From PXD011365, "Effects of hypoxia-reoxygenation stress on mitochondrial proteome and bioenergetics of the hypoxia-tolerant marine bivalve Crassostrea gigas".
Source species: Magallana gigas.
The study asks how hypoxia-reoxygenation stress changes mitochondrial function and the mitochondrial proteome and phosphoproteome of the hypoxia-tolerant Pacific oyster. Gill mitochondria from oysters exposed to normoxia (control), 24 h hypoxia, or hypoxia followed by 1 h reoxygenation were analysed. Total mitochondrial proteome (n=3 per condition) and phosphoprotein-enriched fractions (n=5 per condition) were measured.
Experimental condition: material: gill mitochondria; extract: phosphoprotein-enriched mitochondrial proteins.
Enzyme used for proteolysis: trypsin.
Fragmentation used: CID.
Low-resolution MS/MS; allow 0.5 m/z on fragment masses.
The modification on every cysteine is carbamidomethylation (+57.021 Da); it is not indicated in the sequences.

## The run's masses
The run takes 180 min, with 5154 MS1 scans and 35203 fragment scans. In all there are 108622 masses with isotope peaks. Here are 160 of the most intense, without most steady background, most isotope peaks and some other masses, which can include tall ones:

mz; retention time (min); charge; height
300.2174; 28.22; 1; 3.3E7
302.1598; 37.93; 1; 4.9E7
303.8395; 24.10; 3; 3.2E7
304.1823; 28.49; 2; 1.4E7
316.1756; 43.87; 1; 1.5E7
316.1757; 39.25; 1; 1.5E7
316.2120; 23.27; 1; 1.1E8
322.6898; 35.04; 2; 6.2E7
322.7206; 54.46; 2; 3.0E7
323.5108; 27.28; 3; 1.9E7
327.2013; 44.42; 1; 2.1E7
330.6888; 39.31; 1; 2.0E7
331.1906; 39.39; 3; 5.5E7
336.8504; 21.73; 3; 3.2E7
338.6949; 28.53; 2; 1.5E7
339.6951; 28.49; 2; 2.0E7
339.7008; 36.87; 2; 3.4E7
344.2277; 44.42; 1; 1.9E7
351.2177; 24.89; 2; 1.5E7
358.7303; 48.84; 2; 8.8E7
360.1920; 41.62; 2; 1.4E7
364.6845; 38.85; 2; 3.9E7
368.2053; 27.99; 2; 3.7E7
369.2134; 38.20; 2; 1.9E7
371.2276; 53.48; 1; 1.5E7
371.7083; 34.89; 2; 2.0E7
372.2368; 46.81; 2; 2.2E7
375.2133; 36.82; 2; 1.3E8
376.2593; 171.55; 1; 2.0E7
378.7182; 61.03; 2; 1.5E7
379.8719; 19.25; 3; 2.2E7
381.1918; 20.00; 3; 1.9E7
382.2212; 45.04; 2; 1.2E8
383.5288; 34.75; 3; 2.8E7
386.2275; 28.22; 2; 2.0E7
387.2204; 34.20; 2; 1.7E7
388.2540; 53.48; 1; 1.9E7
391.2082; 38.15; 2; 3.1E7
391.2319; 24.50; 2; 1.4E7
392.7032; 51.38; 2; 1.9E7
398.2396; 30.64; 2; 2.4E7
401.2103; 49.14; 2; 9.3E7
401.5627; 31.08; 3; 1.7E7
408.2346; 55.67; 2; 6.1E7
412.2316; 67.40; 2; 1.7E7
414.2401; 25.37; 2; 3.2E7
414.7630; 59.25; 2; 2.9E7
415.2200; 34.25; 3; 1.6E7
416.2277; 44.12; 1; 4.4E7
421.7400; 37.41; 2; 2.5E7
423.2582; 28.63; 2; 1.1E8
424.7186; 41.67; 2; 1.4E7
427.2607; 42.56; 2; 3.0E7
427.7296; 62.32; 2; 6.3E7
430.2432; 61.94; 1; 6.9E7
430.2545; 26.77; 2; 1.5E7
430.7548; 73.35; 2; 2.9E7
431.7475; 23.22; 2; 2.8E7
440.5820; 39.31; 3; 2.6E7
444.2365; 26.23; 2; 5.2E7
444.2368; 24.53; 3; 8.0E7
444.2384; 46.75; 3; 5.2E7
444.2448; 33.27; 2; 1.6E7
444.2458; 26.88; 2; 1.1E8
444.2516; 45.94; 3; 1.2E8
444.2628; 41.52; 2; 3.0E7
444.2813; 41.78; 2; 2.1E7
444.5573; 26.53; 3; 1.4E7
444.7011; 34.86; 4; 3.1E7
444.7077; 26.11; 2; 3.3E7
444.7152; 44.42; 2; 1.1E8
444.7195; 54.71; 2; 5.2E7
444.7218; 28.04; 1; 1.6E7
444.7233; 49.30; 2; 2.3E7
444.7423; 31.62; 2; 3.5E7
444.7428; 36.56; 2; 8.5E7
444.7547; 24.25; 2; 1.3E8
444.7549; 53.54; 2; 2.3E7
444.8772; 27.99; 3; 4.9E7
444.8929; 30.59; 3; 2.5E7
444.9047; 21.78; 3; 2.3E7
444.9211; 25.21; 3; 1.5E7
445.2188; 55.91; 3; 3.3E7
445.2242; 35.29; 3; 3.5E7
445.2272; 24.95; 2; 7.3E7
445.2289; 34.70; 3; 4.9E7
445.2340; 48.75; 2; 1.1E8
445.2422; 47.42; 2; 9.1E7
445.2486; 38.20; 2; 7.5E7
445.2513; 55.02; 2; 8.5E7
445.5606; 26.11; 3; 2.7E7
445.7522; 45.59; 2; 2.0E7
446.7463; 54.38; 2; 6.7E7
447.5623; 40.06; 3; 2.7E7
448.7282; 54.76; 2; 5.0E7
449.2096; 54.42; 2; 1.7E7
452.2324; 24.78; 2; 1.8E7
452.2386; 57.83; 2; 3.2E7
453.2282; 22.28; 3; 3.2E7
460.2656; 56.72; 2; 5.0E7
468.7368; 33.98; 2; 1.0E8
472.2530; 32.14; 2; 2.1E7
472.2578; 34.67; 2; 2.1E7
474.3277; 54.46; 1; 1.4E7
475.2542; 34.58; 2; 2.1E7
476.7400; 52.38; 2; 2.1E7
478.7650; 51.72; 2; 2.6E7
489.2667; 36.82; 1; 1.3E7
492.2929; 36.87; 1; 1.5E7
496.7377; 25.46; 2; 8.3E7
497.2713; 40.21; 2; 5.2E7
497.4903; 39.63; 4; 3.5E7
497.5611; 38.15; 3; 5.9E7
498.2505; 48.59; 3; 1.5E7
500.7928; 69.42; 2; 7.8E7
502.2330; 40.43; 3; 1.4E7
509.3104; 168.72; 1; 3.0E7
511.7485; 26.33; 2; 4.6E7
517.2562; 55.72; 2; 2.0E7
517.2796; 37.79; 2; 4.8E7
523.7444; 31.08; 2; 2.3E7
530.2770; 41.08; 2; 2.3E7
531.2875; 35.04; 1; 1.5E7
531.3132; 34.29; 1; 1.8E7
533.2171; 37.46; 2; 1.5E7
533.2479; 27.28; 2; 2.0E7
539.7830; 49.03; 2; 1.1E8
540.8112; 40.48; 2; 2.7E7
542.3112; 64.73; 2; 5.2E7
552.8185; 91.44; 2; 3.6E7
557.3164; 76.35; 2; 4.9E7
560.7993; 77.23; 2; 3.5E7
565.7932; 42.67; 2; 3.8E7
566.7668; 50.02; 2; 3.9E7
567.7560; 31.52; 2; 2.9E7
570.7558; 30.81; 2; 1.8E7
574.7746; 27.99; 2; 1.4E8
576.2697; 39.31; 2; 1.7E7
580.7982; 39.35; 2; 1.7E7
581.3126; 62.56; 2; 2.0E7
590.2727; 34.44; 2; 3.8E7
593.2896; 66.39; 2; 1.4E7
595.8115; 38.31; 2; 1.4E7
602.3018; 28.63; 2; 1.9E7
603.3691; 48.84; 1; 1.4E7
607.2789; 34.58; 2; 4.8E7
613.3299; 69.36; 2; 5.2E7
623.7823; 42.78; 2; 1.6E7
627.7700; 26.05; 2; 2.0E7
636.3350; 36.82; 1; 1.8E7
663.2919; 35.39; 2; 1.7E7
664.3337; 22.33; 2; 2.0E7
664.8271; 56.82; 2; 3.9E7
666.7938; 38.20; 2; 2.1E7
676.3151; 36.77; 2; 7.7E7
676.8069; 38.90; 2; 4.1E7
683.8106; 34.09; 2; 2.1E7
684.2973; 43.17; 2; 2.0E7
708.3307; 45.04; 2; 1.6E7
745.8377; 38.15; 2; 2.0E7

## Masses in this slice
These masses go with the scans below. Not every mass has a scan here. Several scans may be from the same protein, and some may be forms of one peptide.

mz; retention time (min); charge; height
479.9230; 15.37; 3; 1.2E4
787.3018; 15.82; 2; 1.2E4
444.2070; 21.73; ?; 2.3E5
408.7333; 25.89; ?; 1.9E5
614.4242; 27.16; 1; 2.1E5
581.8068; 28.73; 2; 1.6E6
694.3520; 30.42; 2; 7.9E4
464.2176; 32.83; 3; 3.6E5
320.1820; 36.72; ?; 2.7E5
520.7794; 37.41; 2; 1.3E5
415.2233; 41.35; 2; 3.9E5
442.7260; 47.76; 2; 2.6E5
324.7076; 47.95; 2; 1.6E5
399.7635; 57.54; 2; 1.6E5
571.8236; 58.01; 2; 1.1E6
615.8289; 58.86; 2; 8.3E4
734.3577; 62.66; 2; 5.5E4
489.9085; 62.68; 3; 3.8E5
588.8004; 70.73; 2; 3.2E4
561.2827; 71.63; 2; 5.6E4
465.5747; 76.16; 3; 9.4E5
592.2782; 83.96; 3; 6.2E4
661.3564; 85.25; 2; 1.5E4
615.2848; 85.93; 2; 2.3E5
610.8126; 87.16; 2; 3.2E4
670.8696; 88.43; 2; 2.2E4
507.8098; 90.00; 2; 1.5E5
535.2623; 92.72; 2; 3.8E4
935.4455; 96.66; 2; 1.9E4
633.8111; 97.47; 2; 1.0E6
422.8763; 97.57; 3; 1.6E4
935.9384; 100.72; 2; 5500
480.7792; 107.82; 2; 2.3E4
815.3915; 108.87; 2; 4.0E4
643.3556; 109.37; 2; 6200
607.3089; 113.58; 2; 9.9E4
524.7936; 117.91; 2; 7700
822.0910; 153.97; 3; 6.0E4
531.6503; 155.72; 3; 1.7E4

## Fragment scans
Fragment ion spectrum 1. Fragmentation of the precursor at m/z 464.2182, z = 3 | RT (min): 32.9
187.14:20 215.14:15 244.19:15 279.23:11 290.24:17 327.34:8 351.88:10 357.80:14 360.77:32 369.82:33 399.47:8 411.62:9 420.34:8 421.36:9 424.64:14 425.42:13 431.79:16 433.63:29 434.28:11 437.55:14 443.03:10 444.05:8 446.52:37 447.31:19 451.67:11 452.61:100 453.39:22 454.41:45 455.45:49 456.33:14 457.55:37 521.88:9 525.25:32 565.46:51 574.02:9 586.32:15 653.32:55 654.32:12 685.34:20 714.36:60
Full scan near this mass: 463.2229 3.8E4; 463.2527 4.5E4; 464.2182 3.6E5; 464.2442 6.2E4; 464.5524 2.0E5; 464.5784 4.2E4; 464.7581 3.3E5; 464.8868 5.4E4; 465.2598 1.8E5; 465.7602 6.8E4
Plausible peptides:
- EHLETQQACFK - 85%
Source protein: CYRIA/CYRIB Rac1 binding domain-containing protein (A0A8W8L7E3, Magallana gigas)
Annotated peaks: 653.32: y5, 454.41: y3, 369.82: b6^2, 525.25: y4, 360.77: b6-18^2, 433.63: b7^2, 654.32: y5 13C, 421.36: y10^3, 327.34: y5^2

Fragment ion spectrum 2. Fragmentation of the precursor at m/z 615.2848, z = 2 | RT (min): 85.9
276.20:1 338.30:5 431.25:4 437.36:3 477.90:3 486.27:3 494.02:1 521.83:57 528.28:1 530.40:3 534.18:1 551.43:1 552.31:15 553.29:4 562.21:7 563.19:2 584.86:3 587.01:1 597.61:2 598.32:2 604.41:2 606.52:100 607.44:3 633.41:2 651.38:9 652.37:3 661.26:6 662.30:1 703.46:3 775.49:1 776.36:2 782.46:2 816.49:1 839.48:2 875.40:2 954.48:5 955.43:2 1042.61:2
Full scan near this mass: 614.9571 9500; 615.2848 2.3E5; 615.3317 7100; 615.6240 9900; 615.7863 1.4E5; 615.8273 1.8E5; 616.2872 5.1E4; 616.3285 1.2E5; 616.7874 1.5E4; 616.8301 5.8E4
Plausible peptides:
- QFN[Deamidated]GMVDVYR - 99%
Source protein: ADP/ATP translocase (CGI_10025401, K1R0Y9, Magallana gigas)
Annotated peaks: 606.52: prec-18^2, 552.31: y4, 651.38: y5, 562.21: b5-17, 661.26: b6-17, 338.30: y2, 954.48: y8, 431.25: b4-17, 553.29: y4 13C, 477.90: y8^2, 437.36: y3, 652.37: y5 13C, 782.46: y6, 875.40: b8-17, 955.43: y8 13C, 563.19: b5-17 13C, 633.41: y5-18, 662.30: b6-17 13C, 276.20: b2

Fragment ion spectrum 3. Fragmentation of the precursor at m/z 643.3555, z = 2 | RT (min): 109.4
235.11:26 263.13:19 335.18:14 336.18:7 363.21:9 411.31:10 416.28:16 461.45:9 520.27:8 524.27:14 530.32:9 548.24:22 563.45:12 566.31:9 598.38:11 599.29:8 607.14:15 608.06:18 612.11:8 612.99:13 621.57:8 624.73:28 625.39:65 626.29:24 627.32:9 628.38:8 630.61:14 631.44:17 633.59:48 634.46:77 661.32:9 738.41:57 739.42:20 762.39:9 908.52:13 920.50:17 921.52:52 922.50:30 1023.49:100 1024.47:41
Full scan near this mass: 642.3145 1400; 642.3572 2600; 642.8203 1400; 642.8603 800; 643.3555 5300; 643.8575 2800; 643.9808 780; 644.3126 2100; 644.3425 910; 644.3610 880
Plausible peptides:
- YVDGLLTLTYK - 99%
Source protein: Cation-independent mannose-6-phosphate receptor (CGI_10023625, K1R1I2, Magallana gigas)
Annotated peaks: 1023.49: y9, 634.46: prec-18^2, 625.39: y5, 738.41: y6, 1024.47: y9 13C, 235.11: a2, 626.29: y5 13C, 548.24: b5, 739.42: y6 13C, 263.13: b2, 524.27: y4, 908.52: y8, 411.31: y3, 661.32: b6, 762.39: b7, 530.32: b5-18, 520.27: a5

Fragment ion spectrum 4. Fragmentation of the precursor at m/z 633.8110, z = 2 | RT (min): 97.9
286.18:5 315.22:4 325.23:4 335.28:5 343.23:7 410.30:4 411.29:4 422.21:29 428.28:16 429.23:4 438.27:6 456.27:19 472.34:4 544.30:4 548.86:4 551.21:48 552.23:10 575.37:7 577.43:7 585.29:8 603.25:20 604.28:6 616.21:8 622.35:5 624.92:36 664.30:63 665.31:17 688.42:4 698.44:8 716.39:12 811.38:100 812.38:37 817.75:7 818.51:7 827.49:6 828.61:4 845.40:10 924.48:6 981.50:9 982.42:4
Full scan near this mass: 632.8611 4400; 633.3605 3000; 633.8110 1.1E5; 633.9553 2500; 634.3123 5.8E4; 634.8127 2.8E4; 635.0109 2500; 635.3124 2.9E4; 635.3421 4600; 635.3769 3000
Plausible peptides:
- LGDGLFLESCR - 99%
Source protein: Isopropylmalate dehydrogenase-like domain-containing protein (A0A8W8LME8, Magallana gigas)
Annotated peaks: 811.38: y6, 664.30: y5, 551.21: y4, 812.38: y6 13C, 624.92: prec-18^2, 422.21: y3, 603.25: b6, 456.27: b5, 665.31: y5 13C, 428.28: a5, 716.39: b7, 552.23: y4 13C, 845.40: b8, 981.50: y8, 585.29: b6-18, 698.44: b7-18, 577.43: y10^2, 575.37: a6, 343.23: b4, 924.48: y7, 438.27: b5-18, 604.28: b6 13C, 827.49: b8-18, 286.18: b3, 335.28: y2, 548.86: y9^2, 315.22: a4, 325.23: b4-18, 688.42: a7, 982.42: y8 13C, 828.61: b8-18 13C

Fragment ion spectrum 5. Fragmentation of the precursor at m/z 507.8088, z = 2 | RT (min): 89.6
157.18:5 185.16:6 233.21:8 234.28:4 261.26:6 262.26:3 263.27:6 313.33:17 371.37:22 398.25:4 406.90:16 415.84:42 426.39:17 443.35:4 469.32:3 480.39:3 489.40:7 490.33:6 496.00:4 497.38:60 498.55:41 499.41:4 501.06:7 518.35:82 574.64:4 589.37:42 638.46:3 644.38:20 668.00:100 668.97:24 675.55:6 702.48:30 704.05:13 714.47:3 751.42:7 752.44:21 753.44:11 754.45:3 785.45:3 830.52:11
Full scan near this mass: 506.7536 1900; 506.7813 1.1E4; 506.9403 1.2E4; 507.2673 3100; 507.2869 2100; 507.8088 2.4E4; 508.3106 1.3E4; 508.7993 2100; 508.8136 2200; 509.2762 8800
Plausible peptides:
- AIQIAFPVR - 99%
Source protein: 28S ribosomal protein S22, mitochondrial (A0A8W8MUT8, Magallana gigas)
Annotated peaks: 518.35: y4, 497.38: b5, 589.37: y5, 415.84: y7^2, 702.48: y6, 371.37: y3, 644.38: b6, 313.33: b3, 426.39: b4, 830.52: y7, 185.16: b2, 480.39: b5-17, 469.32: a5

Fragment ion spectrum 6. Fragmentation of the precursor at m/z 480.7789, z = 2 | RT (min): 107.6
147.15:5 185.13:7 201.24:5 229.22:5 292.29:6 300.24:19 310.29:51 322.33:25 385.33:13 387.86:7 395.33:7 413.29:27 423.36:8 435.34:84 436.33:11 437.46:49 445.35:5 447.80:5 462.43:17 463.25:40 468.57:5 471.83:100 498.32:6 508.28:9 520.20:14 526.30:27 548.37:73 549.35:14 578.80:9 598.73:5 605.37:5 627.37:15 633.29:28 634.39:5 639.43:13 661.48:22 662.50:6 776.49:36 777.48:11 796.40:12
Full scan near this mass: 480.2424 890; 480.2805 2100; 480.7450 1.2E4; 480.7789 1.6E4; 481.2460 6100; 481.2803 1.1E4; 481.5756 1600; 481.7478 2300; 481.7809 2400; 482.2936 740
Plausible peptides:
- SPDLLLFR - 99%
Source protein: Vacuolar protein sorting-associated protein 13A (A0A8W8JIM8, Magallana gigas)
Annotated peaks: 471.83: prec-18^2, 435.34: y3, 548.37: y4, 437.46: y7^2, 776.49: y6, 526.30: b5, 413.29: b4, 322.33: y2, 661.48: y5, 300.24: b3, 549.35: y4 13C, 639.43: b6, 777.48: y6 13C, 436.33: y3 13C, 508.28: b5-18, 395.33: b4-18, 185.13: b2, 662.50: y5 13C, 498.32: a5

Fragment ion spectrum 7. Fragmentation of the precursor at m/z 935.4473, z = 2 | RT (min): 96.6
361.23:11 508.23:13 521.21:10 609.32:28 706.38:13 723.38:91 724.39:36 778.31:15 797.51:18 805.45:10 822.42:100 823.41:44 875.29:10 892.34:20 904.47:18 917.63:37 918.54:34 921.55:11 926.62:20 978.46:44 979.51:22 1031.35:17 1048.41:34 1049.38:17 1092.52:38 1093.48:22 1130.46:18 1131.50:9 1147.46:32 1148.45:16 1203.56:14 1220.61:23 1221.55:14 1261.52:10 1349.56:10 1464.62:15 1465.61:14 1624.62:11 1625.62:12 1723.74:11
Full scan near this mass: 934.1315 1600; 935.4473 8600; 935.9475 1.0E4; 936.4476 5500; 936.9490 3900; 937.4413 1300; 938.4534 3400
Plausible peptides:
- YLEDEQNGVVNTFDVK - 99%
Source protein: Amino acid transporter (A0A8W8MCM7, Magallana gigas)
Annotated peaks: 822.42: y7, 723.38: y6, 978.46: y9, 823.41: y7 13C, 1092.52: y10, 724.39: y6 13C, 1048.41: b9, 1147.46: b10, 609.32: y5, 1220.61: y11, 979.51: y9 13C, 1093.48: y10 13C, 892.34: b7, 926.62: prec-18^2, 797.51: y14^2, 904.47: y8-17, 1130.46: b10-17, 1031.35: b9-17, 1049.38: b9 13C, 1148.45: b10 13C, 1464.62: y13, 778.31: b6, 1203.56: y11-17, 1221.55: y11 13C, 1465.61: y13 13C, 508.23: y4, 706.38: y6-17, 1625.62: b14 13C, 1624.62: b14, 921.55: y8, 1723.74: b15, 361.23: y3, 1349.56: y12, 875.29: b7-17, 521.21: b4, 805.45: y7-17, 1261.52: b11, 1131.50: b10-17 13C

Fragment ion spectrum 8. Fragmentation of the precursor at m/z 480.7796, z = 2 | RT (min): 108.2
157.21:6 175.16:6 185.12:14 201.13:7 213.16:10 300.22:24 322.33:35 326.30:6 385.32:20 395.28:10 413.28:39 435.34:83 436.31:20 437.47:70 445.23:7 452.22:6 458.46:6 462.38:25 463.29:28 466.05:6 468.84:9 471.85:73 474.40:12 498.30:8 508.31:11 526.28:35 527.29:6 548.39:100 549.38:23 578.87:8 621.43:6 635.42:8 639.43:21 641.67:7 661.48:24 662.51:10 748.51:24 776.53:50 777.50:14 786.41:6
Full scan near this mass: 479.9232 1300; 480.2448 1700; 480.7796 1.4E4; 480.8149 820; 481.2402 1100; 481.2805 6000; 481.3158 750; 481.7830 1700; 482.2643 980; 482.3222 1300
The same precursor as scan 6. The peaks in common include that scan's b5, b6, y2, y3, y4, y5, y6 and y7^2.
Plausible peptides:
- SPDLLLFR - 99%
Source protein: Vacuolar protein sorting-associated protein 13A (A0A8W8JIM8, Magallana gigas)
Annotated peaks: 548.39: y4, 435.34: y3, 471.85: prec-18^2, 437.47: y7^2, 776.53: y6, 413.28: b4, 526.28: b5, 322.33: y2, 661.48: y5, 300.22: b3, 549.38: y4 13C, 639.43: b6, 436.31: y3 13C, 777.50: y6 13C, 185.12: b2, 508.31: b5-18, 395.28: b4-18, 662.51: y5 13C, 498.30: a5, 527.29: b5 13C, 786.41: b7, 621.43: b6-18, 175.16: y1

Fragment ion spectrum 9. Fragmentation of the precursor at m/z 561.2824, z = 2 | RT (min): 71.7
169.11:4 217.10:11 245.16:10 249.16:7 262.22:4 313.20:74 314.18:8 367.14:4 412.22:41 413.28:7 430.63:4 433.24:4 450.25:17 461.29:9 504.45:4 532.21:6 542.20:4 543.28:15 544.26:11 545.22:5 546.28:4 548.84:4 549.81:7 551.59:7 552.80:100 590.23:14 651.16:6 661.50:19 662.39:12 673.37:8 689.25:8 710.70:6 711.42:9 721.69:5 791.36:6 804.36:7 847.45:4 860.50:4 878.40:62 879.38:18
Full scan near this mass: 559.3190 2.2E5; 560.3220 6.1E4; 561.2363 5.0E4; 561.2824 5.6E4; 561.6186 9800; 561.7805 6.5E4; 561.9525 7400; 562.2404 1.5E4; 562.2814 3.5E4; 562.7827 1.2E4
Plausible peptides:
- FGLDVETGQR - 90%
Source protein: Defective in cullin neddylation protein (A0A8W8I7C4, Magallana gigas)
Annotated peaks: 661.50: b6, 450.25: y8-18^2, 590.23: y5, 461.29: y4, 689.25: y6, 804.36: y7, 532.21: b5, 791.36: a8, 433.24: b4

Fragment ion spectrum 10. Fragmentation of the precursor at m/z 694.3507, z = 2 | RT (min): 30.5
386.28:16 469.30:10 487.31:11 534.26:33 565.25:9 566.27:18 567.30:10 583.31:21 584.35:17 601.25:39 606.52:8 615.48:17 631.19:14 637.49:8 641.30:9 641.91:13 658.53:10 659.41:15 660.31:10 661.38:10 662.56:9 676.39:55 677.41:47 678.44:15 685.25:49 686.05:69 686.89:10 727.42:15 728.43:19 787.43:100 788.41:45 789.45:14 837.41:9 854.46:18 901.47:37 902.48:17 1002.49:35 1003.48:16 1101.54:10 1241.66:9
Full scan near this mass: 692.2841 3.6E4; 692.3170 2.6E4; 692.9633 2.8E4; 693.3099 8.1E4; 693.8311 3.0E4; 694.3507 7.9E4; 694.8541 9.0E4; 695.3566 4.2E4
Plausible peptides:
- ASQVTNPGVCQVK - 99%
Source protein: Cation-independent mannose-6-phosphate receptor (CGI_10023625, K1R1I2, Magallana gigas)
Annotated peaks: 787.43: y7, 685.25: prec-18^2, 788.41: y7 13C, 601.25: b6, 901.47: y8, 1002.49: y9, 534.26: y4, 583.31: b6-18, 854.46: b9, 902.48: y8 13C, 386.28: b4, 1003.48: y9 13C, 727.42: a8, 487.31: b5, 469.30: b5-18, 1101.54: y10, 1241.66: b12, 837.41: b9-17, 606.52: y11-18^2

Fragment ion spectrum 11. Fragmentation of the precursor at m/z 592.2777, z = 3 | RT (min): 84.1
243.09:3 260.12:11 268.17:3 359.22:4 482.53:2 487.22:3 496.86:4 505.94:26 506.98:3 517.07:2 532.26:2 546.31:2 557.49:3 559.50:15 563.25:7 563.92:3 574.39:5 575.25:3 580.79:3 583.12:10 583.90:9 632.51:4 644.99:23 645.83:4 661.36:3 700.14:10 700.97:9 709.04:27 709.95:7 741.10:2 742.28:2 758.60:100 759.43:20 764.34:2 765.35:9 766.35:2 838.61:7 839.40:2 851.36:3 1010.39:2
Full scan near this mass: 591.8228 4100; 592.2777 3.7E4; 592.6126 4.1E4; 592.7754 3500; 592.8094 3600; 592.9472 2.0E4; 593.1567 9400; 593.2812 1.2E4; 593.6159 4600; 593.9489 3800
Plausible peptides:
- VCVQYDPDHPEFLR - 99%
Source protein: 28S ribosomal protein S22, mitochondrial (A0A8W8MUT8, Magallana gigas)
Annotated peaks: 758.60: y12^2, 709.04: y11^2, 505.94: y8^2, 644.99: y10^2, 559.50: y13^3, 260.12: b2, 700.14: y11-18^2, 765.35: b6, 838.61: y13^2, 563.25: y9^2, 359.22: b3, 496.86: y8-18^2, 487.22: b4, 661.36: y5, 1010.39: y8, 546.31: y4-18, 766.35: b6 13C

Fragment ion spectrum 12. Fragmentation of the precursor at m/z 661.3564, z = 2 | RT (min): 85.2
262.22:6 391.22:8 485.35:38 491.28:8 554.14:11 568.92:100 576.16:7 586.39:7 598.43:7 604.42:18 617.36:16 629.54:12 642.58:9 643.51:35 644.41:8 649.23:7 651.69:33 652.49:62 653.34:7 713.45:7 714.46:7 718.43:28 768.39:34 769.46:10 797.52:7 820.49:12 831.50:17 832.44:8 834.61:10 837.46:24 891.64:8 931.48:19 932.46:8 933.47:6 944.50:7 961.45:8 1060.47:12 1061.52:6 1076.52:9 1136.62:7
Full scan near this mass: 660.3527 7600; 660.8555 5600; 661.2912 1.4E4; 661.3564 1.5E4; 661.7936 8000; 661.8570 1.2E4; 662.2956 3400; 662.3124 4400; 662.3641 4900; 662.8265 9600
Plausible peptides:
- FTELLTEVQNK - 99%
Source protein: Defective in cullin neddylation protein (A0A8W8I7C4, Magallana gigas)
Annotated peaks: 652.49: prec-18^2, 718.43: y6, 604.42: b5, 831.50: y7, 617.36: y5, 834.61: b7, 491.28: b4, 832.44: y7 13C, 586.39: b5-18, 944.50: y8

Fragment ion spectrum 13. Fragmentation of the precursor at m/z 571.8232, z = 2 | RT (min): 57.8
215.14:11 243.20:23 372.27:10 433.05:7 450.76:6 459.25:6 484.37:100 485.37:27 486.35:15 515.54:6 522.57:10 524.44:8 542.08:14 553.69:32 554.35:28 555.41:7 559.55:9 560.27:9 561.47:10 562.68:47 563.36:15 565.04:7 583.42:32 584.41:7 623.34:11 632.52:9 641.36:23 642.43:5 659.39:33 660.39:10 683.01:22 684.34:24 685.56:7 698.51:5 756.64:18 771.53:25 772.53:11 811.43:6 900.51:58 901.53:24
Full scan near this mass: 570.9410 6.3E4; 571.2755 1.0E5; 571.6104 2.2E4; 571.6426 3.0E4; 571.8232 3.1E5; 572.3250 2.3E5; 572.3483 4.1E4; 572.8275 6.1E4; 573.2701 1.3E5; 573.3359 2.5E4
Plausible peptides:
- LEESTVPIVR - 99%
Source protein: Neuroglian (A0A8W8M0R5, Magallana gigas)
Annotated peaks: 484.37: y4, 900.51: y8, 562.68: prec-18^2, 659.39: b6, 583.42: y5, 485.37: y4 13C, 771.53: y7, 901.53: y8 13C, 684.34: y6, 243.20: b2, 641.36: b6-18, 215.14: a2, 772.53: y7 13C, 372.27: b3, 660.39: b6 13C, 560.27: b5, 584.41: y5 13C, 450.76: y8^2, 515.54: y9^2, 459.25: b4, 642.43: b6-18 13C

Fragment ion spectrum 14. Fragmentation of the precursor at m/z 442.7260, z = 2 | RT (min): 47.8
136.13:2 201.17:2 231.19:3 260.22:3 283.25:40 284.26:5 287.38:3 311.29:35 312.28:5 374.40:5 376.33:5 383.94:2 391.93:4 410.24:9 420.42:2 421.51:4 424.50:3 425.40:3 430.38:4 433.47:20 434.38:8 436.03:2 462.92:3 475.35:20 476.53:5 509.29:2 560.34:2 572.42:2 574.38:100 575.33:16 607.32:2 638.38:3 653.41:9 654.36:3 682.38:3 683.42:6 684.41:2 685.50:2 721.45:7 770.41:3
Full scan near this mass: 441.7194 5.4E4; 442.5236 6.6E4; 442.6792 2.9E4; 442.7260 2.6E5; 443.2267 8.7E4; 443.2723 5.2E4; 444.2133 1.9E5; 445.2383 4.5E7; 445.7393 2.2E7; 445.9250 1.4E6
Plausible peptides:
- YFVVNDK - 80%
Source protein: Pleckstrin-like protein domain-containing family A member 2 (CGI_10023922, K1RM81, Magallana gigas), if the peptide is right
Annotated peaks: 574.38: y5, 283.25: a2, 311.29: b2, 433.47: prec-18^2, 475.35: y4, 575.33: y5 13C, 410.24: b3, 476.53: y4 13C, 376.33: y3, 509.29: b4

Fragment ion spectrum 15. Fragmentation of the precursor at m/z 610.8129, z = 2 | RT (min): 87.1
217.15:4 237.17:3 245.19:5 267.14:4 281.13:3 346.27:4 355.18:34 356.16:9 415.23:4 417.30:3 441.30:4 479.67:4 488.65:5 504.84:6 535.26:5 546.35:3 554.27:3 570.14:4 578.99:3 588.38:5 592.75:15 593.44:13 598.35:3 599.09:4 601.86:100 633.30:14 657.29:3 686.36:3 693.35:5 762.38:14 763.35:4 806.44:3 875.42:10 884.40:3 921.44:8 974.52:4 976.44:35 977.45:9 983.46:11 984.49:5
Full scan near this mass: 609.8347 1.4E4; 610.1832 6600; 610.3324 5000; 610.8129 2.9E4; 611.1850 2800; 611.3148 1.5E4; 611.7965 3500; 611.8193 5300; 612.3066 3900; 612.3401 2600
Plausible peptides:
- IMTLESELER - 99%
Source protein: Large ribosomal subunit protein uL29m (CGI_10025661, K1RCJ5, Magallana gigas)
Annotated peaks: 601.86: prec-18^2, 976.44: y8, 762.38: y6, 633.30: y5, 875.42: y7, 977.45: y8 13C, 588.38: b5, 245.19: b2, 346.27: b3, 217.15: a2, 763.35: y6 13C, 441.30: b4-18, 546.35: y4, 554.27: y9^2, 657.29: b6-18, 417.30: y3

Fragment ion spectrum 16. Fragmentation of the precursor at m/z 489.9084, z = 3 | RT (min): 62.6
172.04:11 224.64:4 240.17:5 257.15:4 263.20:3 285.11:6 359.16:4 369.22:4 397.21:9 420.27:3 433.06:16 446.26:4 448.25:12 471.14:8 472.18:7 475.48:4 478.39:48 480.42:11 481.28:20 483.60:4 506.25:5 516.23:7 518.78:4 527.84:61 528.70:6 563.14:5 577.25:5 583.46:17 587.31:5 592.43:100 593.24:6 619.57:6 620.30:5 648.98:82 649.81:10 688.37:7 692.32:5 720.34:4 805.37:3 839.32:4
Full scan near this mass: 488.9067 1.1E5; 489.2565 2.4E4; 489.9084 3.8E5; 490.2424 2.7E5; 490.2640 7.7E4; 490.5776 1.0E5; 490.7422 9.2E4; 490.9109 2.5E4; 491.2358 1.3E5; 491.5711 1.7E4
Plausible peptides:
- GNIESKFDEPGFK - 99%
Source protein: Isopropylmalate dehydrogenase-like domain-containing protein (A0A8W8LME8, Magallana gigas)
Annotated peaks: 592.43: y10^2, 648.98: y11^2, 527.84: y9^2, 583.46: y10-18^2, 433.06: y11^3, 448.25: y4, 172.04: b2, 397.21: b4-17, 285.11: b3, 692.32: y6, 577.25: y5, 518.78: y9-18^2, 224.64: y4^2, 257.15: a3, 446.26: b8^2, 839.32: y7, 420.27: y7^2

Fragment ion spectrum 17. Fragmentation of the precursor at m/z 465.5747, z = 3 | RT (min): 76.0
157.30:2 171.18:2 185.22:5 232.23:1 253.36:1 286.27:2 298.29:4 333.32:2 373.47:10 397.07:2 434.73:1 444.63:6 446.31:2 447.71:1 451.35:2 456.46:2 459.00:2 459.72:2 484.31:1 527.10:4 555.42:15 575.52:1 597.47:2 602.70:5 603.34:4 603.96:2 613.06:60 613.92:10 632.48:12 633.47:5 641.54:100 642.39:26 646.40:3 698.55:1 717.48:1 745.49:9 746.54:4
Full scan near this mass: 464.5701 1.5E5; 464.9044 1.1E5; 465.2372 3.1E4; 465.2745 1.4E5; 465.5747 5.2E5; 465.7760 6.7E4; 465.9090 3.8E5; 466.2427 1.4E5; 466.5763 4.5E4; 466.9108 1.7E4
Against scan 4, this peptide measures about 128.09 Da heavier. Shared peaks include scan 4's b5 and b6. Moved by the same mass, divided by the ion's charge: scan 4's y9^2 to 613.06 (y10^2 here), y10^2 to 641.54 (y11^2 here).
Plausible peptides:
- LGDGLFLESCRK - 99%
Source protein: Isopropylmalate dehydrogenase-like domain-containing protein (A0A8W8LME8, Magallana gigas)
Annotated peaks: 641.54: y11^2, 613.06: y10^2, 555.42: y9^2, 632.48: y11-18^2, 603.34: b6, 527.10: y8^2, 171.18: b2, 456.46: b5

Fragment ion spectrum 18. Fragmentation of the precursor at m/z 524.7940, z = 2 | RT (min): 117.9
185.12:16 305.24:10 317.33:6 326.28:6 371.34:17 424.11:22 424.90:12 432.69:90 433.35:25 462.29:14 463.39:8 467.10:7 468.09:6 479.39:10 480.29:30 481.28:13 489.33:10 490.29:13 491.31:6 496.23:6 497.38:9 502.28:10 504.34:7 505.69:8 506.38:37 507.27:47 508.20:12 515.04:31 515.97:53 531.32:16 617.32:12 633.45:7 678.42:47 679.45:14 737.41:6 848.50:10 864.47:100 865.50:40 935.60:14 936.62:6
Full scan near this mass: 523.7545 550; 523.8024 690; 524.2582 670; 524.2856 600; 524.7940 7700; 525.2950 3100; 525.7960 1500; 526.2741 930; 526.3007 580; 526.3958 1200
Plausible peptides:
- IAWFVN[Deamidated]GIK - 98%
Source protein: Neuroglian (A0A8W8M0R5, Magallana gigas)
Annotated peaks: 864.47: y7, 432.69: y7^2, 515.97: prec-18^2, 678.42: y6, 865.50: y7 13C, 371.34: b3, 531.32: y5, 185.12: b2, 679.45: y6 13C, 935.60: y8, 490.29: a4, 617.32: b5, 317.33: y3, 936.62: y8 13C

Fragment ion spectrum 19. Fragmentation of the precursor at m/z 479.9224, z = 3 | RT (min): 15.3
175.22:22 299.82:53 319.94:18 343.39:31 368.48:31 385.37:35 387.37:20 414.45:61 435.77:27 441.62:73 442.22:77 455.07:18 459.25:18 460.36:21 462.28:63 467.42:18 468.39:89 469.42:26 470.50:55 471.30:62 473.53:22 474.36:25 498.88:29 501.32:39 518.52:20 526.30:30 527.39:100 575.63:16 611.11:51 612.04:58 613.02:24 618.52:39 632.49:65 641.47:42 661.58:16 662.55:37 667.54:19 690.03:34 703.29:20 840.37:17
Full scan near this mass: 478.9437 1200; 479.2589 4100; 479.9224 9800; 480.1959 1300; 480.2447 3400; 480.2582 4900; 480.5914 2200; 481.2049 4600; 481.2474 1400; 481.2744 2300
Plausible peptides:
- RVEPENDRVPAR - 99%
Source protein: TM7S3/TM198-like domain-containing protein (A0A8W8N061, Magallana gigas)
Annotated peaks: 527.39: y9^2, 442.22: y4, 632.49: b11^2, 414.45: y7^2, 299.82: y5^2, 641.47: y11^2, 385.37: b3, 343.39: y3, 498.88: b8^2, 175.22: y1, 518.52: y9-18^2, 319.94: y8^3, 840.37: b7

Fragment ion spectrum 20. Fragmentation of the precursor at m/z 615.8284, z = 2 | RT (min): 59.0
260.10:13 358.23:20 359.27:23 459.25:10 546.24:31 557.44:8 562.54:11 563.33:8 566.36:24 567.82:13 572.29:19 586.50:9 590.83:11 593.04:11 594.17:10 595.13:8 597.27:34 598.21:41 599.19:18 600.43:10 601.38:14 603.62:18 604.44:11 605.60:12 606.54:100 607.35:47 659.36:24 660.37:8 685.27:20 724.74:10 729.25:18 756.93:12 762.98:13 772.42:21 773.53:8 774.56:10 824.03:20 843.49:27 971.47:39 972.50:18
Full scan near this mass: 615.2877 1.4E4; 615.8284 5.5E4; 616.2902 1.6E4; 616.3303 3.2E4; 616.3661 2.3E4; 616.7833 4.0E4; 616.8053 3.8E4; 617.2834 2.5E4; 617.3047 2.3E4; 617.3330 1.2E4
Plausible peptides:
- VCQALINVEGK - 99%
Source protein: Phosphatidylinositol-4,5-bisphosphate 4-phosphatase (A0A8W8K7V7, Magallana gigas)
Annotated peaks: 606.54: prec-18^2, 971.47: y9, 546.24: y5, 843.49: y8, 566.36: y10^2, 659.36: y6, 772.42: y7, 685.27: b6, 572.29: b5, 972.50: y9 13C, 260.10: b2, 459.25: b4, 660.37: y6 13C, 773.53: y7 13C

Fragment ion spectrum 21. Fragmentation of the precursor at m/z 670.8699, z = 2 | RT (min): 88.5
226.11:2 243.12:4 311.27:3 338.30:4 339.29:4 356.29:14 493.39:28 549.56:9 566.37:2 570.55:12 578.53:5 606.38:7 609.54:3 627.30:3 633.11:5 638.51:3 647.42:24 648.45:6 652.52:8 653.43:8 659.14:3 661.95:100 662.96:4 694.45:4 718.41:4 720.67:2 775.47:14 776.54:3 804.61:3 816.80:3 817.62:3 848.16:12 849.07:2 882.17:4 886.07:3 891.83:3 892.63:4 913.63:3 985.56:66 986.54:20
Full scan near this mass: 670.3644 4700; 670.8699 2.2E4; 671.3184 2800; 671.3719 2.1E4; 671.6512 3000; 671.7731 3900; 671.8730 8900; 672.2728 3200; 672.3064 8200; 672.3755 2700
Plausible peptides:
- QNIPLGAPEFVR - 99%
Source protein: Cation-independent mannose-6-phosphate receptor (CGI_10023625, K1R1I2, Magallana gigas)
Annotated peaks: 661.95: prec-18^2, 985.56: y9, 493.39: y9^2, 647.42: y5, 986.54: y9 13C, 775.47: y7, 356.29: b3, 606.38: b6-17, 648.45: y5 13C, 694.45: b7, 243.12: b2, 892.63: a9, 339.29: b3-17, 338.30: b3-18, 718.41: y6, 776.54: y7 13C, 566.37: b5, 226.11: b2-17

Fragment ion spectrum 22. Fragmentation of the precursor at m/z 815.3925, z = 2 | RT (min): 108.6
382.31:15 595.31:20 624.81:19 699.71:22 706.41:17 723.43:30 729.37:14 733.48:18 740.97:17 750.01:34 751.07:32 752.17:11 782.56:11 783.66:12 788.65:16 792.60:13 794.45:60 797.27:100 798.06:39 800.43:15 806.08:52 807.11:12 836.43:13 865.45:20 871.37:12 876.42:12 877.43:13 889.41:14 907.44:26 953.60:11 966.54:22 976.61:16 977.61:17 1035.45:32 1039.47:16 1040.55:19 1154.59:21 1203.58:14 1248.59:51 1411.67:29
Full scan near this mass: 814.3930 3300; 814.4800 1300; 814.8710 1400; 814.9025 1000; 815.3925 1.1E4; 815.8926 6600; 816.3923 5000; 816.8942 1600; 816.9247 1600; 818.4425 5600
Plausible peptides:
- TTSWSTTAAQNVYSL - 99%
Source protein: Isopropylmalate dehydrogenase-like domain-containing protein (A0A8W8LME8, Magallana gigas)
Annotated peaks: 794.45: y7, 806.08: prec-18^2, 1248.59: b12, 1035.45: b10, 723.43: y6, 1411.67: b13, 907.44: b9, 966.54: y9, 1154.59: y11, 865.45: y8, 595.31: y5, 706.41: y6-17, 382.31: y3, 889.41: b9-18, 836.43: b8

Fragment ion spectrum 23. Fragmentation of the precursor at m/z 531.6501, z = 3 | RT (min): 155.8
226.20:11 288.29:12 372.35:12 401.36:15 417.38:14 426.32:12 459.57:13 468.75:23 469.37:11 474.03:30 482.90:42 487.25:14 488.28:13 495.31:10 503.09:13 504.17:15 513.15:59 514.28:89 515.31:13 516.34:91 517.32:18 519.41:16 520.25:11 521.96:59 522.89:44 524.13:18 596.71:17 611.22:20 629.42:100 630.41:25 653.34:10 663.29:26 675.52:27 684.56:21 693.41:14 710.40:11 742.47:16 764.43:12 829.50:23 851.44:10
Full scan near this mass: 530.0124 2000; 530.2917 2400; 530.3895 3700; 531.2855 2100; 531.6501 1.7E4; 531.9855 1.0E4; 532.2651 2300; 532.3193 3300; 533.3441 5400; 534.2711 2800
Plausible peptides:
- PKPAEGLASLLDLIR - 99%
Source protein: Amino acid transporter (A0A8W8MCM7, Magallana gigas)
Annotated peaks: 629.42: y5, 516.34: y4, 482.90: b10^2, 630.41: y5 13C, 829.50: y7, 684.56: y13^2, 517.32: y4 13C, 742.47: y6, 401.36: y3, 693.41: b7, 417.38: b9-18^2, 764.43: b8, 426.32: b9^2, 288.29: y2, 226.20: b2, 710.40: b14^2, 495.31: a5, 653.34: b13^2, 851.44: b9

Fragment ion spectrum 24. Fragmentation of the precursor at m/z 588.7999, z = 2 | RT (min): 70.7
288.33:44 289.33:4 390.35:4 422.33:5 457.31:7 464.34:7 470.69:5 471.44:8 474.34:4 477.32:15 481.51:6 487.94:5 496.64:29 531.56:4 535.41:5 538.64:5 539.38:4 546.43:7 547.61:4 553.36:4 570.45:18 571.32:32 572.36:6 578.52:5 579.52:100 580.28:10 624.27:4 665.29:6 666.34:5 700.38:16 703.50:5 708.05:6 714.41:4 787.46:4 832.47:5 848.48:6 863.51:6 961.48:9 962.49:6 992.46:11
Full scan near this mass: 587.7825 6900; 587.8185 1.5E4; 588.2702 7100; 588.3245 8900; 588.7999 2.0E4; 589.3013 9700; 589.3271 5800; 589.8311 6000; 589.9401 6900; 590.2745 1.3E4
Plausible peptides:
- AICELLSENK - 99%
Source protein: EF-hand domain-containing protein (A0A8W8I6S1, Magallana gigas)
Annotated peaks: 579.52: prec-18^2, 496.64: y8^2, 700.38: b6, 477.32: y4, 992.46: y8, 832.47: y7, 703.50: y6, 553.36: y9^2, 787.46: b7, 474.34: b4, 390.35: y3

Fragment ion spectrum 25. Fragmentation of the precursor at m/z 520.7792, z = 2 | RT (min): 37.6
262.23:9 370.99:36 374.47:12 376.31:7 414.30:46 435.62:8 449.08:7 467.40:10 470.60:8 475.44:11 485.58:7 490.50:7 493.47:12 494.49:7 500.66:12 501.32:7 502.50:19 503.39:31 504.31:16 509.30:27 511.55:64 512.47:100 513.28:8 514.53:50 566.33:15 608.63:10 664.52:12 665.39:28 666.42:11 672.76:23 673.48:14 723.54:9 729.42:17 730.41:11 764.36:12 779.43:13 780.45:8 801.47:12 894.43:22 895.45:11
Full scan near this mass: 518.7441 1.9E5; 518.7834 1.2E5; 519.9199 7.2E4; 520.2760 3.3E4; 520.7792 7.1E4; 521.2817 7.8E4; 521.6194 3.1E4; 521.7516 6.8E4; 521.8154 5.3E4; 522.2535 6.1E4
Plausible peptides:
- RYFVVNDK - 80%
Source protein: Pleckstrin-like protein domain-containing family A member 2 (CGI_10023922, K1RM81, Magallana gigas), if the peptide is right
Annotated peaks: 511.55: prec-18^2, 665.39: b5, 894.43: b7, 566.33: b4, 779.43: b6, 895.45: b7 13C, 666.42: b5 13C, 475.44: y4, 467.40: b3, 262.23: y2, 780.45: b6 13C, 449.08: b3-18, 376.31: y3

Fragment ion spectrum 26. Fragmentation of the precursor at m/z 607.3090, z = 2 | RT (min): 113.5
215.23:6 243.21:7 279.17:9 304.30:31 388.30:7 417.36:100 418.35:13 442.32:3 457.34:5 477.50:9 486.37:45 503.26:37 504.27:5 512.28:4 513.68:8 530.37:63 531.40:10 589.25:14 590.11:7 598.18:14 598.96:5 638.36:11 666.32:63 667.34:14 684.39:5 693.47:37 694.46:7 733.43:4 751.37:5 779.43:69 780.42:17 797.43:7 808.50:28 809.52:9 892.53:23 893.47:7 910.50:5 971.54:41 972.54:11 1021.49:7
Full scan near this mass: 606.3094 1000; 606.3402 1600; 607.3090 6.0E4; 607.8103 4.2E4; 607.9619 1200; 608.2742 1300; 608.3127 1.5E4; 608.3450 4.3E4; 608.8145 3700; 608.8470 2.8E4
Plausible peptides:
- EIYDYILER - 99%
Source protein: 28S ribosomal protein S22, mitochondrial (A0A8W8MUT8, Magallana gigas)
Annotated peaks: 417.36: y3, 779.43: b6-18, 530.37: y4, 666.32: b5-18, 486.37: y7^2, 971.54: y7, 693.47: y5, 503.26: b4-18, 304.30: y2, 808.50: y6, 892.53: b7-18, 780.42: b6-18 13C, 667.34: b5-18 13C, 598.18: prec-18^2, 418.35: y3 13C, 972.54: y7 13C, 531.40: y4 13C, 809.52: y6 13C, 477.50: y7-18^2, 1021.49: b8-18, 694.46: y5 13C, 388.30: b3-18, 243.21: b2, 797.43: b6, 893.47: b7-18 13C, 215.23: a2, 684.39: b5, 910.50: b7, 512.28: y4-18

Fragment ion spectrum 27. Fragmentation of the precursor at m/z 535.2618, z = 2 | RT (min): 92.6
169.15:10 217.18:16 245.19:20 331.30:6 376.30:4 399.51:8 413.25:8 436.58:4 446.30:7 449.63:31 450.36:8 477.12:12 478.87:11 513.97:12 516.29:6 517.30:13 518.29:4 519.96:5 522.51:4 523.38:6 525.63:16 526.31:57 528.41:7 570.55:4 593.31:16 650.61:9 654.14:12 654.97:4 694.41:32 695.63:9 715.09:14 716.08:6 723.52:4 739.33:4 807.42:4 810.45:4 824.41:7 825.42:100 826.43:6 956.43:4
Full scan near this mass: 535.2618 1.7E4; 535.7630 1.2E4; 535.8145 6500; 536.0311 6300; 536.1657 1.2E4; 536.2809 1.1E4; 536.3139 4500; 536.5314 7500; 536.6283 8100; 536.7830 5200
Plausible peptides:
- LMMTFDGVR - 99%
Source protein: Cation-independent mannose-6-phosphate receptor (CGI_10023625, K1R1I2, Magallana gigas)
Annotated peaks: 825.42: y7, 526.31: prec-18^2, 694.41: y6, 245.19: b2, 593.31: y5, 217.18: a2, 477.12: b4, 478.87: y8^2, 413.25: y7^2, 446.30: y4, 331.30: y3, 826.43: y7 13C, 376.30: b3, 807.42: y7-18, 956.43: y8, 739.33: b6

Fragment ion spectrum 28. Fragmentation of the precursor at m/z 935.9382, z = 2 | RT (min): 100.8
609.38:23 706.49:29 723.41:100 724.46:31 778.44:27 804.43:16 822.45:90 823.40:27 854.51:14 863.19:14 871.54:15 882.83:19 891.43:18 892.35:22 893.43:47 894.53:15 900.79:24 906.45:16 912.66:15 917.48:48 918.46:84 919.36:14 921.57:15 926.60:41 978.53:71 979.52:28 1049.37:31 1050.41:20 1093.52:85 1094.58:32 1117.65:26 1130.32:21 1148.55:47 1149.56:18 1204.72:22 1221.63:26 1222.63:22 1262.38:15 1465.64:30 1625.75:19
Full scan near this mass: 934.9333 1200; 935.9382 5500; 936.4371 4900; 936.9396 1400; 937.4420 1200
Relative to scan 7, the neutral mass is about 0.98 Da heavier. Shared peaks include scan 7's b6, y5, y6, y7, y8 and y9.
Plausible peptides:
- YLEDEQN[Deamidated]GVVNTFDVK - 98%
Source protein: Amino acid transporter (A0A8W8MCM7, Magallana gigas)
Annotated peaks: 723.41: y6, 822.45: y7, 1093.52: y10, 978.53: y9, 893.43: b7, 1148.55: b10, 926.60: prec-18^2, 1094.58: y10 13C, 1049.37: b9, 724.46: y6 13C, 1465.64: y13, 979.52: y9 13C, 778.44: b6, 823.40: y7 13C, 1221.63: y11, 609.38: y5, 1222.63: y11 13C, 1050.41: b9 13C, 1625.75: b14, 1149.56: b10 13C, 804.43: y7-18, 921.57: y8, 894.53: b7 13C, 854.51: y15^2

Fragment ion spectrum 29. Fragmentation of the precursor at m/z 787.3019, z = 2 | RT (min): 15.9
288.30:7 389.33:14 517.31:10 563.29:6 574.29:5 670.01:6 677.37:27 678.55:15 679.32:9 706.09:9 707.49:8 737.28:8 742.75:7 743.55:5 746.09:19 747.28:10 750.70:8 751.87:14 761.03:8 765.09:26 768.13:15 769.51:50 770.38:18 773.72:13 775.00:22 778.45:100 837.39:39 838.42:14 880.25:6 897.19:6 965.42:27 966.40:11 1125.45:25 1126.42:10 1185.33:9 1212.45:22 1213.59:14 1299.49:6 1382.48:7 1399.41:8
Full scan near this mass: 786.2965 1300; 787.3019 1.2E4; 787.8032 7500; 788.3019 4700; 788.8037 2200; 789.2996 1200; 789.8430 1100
Plausible peptides:
- CGGSSCQCCQTIR - 99%
Source protein: DUF4773 domain-containing protein (A0A8W8II47, Magallana gigas)
Annotated peaks: 778.45: prec-18^2, 837.39: y6, 677.37: y5, 965.42: y7, 1125.45: y8, 1212.45: y9, 678.55: y5 13C, 1213.59: y9 13C, 389.33: y3, 838.42: y6 13C, 966.40: y7 13C, 1126.42: y8 13C, 517.31: y4, 1185.33: b10, 737.28: b7, 707.49: y12^2, 1399.41: b12, 1382.48: b12-17, 288.30: y2, 880.25: b8-17, 670.01: y11-18^2, 1299.49: y10, 897.19: b8, 563.29: y8^2

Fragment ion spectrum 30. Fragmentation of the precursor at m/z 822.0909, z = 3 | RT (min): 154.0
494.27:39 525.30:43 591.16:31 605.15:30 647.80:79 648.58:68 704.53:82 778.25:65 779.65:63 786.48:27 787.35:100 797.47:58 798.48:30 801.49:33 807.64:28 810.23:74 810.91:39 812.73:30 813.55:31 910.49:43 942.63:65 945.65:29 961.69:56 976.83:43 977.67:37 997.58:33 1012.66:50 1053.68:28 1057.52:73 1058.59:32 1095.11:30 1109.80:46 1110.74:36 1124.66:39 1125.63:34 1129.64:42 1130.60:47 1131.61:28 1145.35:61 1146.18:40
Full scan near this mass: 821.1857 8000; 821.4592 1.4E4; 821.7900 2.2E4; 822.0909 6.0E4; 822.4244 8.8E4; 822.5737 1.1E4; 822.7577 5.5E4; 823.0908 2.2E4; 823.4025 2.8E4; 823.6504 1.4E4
Plausible peptides:
- NPEIAPVMTNNLLFIDTSAFTR - 60%
Source protein: 28S ribosomal protein S22, mitochondrial (A0A8W8MUT8, Magallana gigas), if the peptide is right
Annotated peaks: 704.53: b13^2, 647.80: b12^2, 1057.52: y9, 942.63: b17^2, 778.25: b14^2, 797.47: y7, 910.49: y8, 525.30: b5, 494.27: y4, 1058.59: y9 13C, 591.16: b11^2, 798.48: y7 13C, 1095.11: b20^2, 1053.68: y19-18^2

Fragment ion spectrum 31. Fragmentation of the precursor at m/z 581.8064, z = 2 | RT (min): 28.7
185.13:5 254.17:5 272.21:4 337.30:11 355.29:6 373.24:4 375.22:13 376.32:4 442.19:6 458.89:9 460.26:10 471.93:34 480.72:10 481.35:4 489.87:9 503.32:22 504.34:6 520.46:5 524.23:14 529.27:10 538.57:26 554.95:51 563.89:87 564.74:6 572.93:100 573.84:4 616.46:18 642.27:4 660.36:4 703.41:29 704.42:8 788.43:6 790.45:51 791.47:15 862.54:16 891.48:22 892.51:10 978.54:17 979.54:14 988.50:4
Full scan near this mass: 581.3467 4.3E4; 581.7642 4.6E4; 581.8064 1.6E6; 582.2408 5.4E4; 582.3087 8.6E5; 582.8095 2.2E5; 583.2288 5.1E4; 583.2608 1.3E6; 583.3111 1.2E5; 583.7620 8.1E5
Plausible peptides:
- SPSTSSIQTVR - 99%
Source protein: Neuroglian (A0A8W8M0R5, Magallana gigas)
Annotated peaks: 572.93: prec-18^2, 790.45: y7, 703.41: y6, 538.57: y10^2, 503.32: y4, 891.48: y8, 616.46: y5, 978.54: y9, 791.47: y7 13C, 375.22: y3, 892.51: y8 13C, 460.26: b5, 529.27: b6-18, 489.87: y9^2, 704.42: y6 13C, 788.43: b8, 355.29: b4-18, 442.19: b5-18, 504.34: y4 13C, 185.13: b2, 254.17: b3-18, 373.24: b4, 642.27: b7-18, 988.50: b10, 272.21: b3, 376.32: y3 13C, 660.36: b7

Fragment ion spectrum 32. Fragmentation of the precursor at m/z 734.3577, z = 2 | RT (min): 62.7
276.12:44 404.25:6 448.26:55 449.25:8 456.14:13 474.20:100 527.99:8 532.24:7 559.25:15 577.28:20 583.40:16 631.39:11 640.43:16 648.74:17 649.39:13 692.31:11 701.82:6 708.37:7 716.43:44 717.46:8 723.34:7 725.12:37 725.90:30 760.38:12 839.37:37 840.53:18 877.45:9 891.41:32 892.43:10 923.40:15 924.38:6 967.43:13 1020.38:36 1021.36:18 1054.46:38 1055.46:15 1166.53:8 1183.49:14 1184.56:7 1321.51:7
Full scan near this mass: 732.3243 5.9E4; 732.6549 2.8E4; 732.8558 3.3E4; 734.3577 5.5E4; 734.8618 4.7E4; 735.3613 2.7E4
Same neutral mass as scan 16, at another charge and at about the same time. Shared peaks include that scan's y4, y5, y6, y7, y9^2 and y11^2.
Plausible peptides:
- GNIESKFDEPGFK - 99%
Source protein: Isopropylmalate dehydrogenase-like domain-containing protein (A0A8W8LME8, Magallana gigas)
Annotated peaks: 448.26: y4, 276.12: y2-18, 1054.46: y9, 725.12: prec-18^2, 839.37: y7, 1020.38: b9, 891.41: b8, 577.28: y5, 840.53: y7 13C, 1021.36: b9 13C, 648.74: y11^2, 583.40: y10-18^2, 1055.46: y9 13C, 559.25: y5-18 or b10^2, 1183.49: y10, 967.43: y8, 692.31: y6, 892.43: b8 13C, 1166.53: y10-17, 449.25: y4 13C, 527.99: y9^2, 1321.51: b12, 1184.56: y10 13C

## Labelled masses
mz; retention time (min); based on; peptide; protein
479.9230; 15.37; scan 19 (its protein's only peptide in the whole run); RVEPENDRVPAR; TM7S3/TM198-like domain-containing protein (A0A8W8N061) (rests on one peptide)
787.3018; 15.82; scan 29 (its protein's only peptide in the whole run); CGGSSCQCCQTIR; DUF4773 domain-containing protein (A0A8W8II47) (rests on one peptide)
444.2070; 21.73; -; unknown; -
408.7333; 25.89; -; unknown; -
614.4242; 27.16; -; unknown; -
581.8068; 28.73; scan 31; SPSTSSIQTVR; Neuroglian (A0A8W8M0R5)
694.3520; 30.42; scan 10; ASQVTNPGVCQVK; Cation-independent mannose-6-phosphate receptor (K1R1I2)
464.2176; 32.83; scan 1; EHLETQQACFK; CYRIA/CYRIB Rac1 binding domain-containing protein (A0A8W8L7E3)
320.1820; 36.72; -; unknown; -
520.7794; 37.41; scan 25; RYFVVNDK (uncertain); Pleckstrin-like protein domain-containing family A member 2 (K1RM81), if the peptide is right
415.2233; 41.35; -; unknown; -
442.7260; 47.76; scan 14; YFVVNDK (uncertain); Pleckstrin-like protein domain-containing family A member 2 (K1RM81), if the peptide is right
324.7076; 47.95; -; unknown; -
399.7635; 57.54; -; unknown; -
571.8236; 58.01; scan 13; LEESTVPIVR; Neuroglian (A0A8W8M0R5)
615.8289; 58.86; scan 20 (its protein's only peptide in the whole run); VCQALINVEGK; Phosphatidylinositol-4,5-bisphosphate 4-phosphatase (A0A8W8K7V7) (rests on one peptide)
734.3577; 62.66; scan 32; GNIESKFDEPGFK; Isopropylmalate dehydrogenase-like domain-containing protein (A0A8W8LME8)
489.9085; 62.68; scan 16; GNIESKFDEPGFK; Isopropylmalate dehydrogenase-like domain-containing protein (A0A8W8LME8)
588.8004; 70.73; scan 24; AICELLSENK; EF-hand domain-containing protein (A0A8W8I6S1)
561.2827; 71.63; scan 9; FGLDVETGQR; Defective in cullin neddylation protein (A0A8W8I7C4)
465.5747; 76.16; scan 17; LGDGLFLESCRK; Isopropylmalate dehydrogenase-like domain-containing protein (A0A8W8LME8)
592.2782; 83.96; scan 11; VCVQYDPDHPEFLR; 28S ribosomal protein S22, mitochondrial (A0A8W8MUT8)
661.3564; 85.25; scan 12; FTELLTEVQNK; Defective in cullin neddylation protein (A0A8W8I7C4)
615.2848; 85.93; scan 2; QFN[Deamidated]GMVDVYR; ADP/ATP translocase (K1R0Y9)
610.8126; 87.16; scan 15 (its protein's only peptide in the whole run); IMTLESELER; Large ribosomal subunit protein uL29m (K1RCJ5) (rests on one peptide)
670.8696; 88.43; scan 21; QNIPLGAPEFVR; Cation-independent mannose-6-phosphate receptor (K1R1I2)
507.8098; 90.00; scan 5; AIQIAFPVR; 28S ribosomal protein S22, mitochondrial (A0A8W8MUT8)
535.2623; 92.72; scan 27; LMMTFDGVR; Cation-independent mannose-6-phosphate receptor (K1R1I2)
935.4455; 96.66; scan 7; YLEDEQNGVVNTFDVK; Amino acid transporter (A0A8W8MCM7)
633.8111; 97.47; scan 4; LGDGLFLESCR; Isopropylmalate dehydrogenase-like domain-containing protein (A0A8W8LME8)
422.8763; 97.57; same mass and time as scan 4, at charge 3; LGDGLFLESCR; Isopropylmalate dehydrogenase-like domain-containing protein (A0A8W8LME8)
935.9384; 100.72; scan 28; YLEDEQN[Deamidated]GVVNTFDVK; Amino acid transporter (A0A8W8MCM7)
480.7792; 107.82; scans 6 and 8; SPDLLLFR; Vacuolar protein sorting-associated protein 13A (A0A8W8JIM8)
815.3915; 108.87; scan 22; TTSWSTTAAQNVYSL; Isopropylmalate dehydrogenase-like domain-containing protein (A0A8W8LME8)
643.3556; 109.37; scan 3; YVDGLLTLTYK; Cation-independent mannose-6-phosphate receptor (K1R1I2)
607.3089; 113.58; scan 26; EIYDYILER; 28S ribosomal protein S22, mitochondrial (A0A8W8MUT8)
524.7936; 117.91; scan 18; IAWFVN[Deamidated]GIK; Neuroglian (A0A8W8M0R5)
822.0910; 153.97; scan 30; NPEIAPVMTNNLLFIDTSAFTR (uncertain); 28S ribosomal protein S22, mitochondrial (A0A8W8MUT8), if the peptide is right
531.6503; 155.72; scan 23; PKPAEGLASLLDLIR; Amino acid transporter (A0A8W8MCM7)

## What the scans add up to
- Scans 3, 10, 21 and 27: 4 peptides of Cation-independent mannose-6-phosphate receptor (CGI_10023625, K1R1I2, Magallana gigas). These scans cover residues 392-402, 665-677, 996-1004 and 1021-1032 of its 2378 residues.
- Scans 4, 16, 17, 22 and 32: 4 peptides of Isopropylmalate dehydrogenase-like domain-containing protein (A0A8W8LME8, Magallana gigas). These scans cover residues 116-128, 226-237 and 386-400 of its 401 residues.
- Scans 5, 11 and 26: 3 peptides of 28S ribosomal protein S22, mitochondrial (A0A8W8MUT8, Magallana gigas). These scans cover residues 178-186, 217-230 and 234-242 of its 370 residues. Scan 30 may belong here too.
- Scans 7, 23 and 28: 2 peptides of Amino acid transporter (A0A8W8MCM7, Magallana gigas). These scans cover residues 140-154 and 546-561 of its 568 residues.
- Scans 9 and 12: 2 peptides of Defective in cullin neddylation protein (A0A8W8I7C4, Magallana gigas). These scans cover residues 176-186 and 199-208 of its 297 residues.
- Scans 13, 18 and 31: 3 peptides of Neuroglian (A0A8W8M0R5, Magallana gigas). These scans cover residues 448-466 and 1216-1226 of its 1494 residues.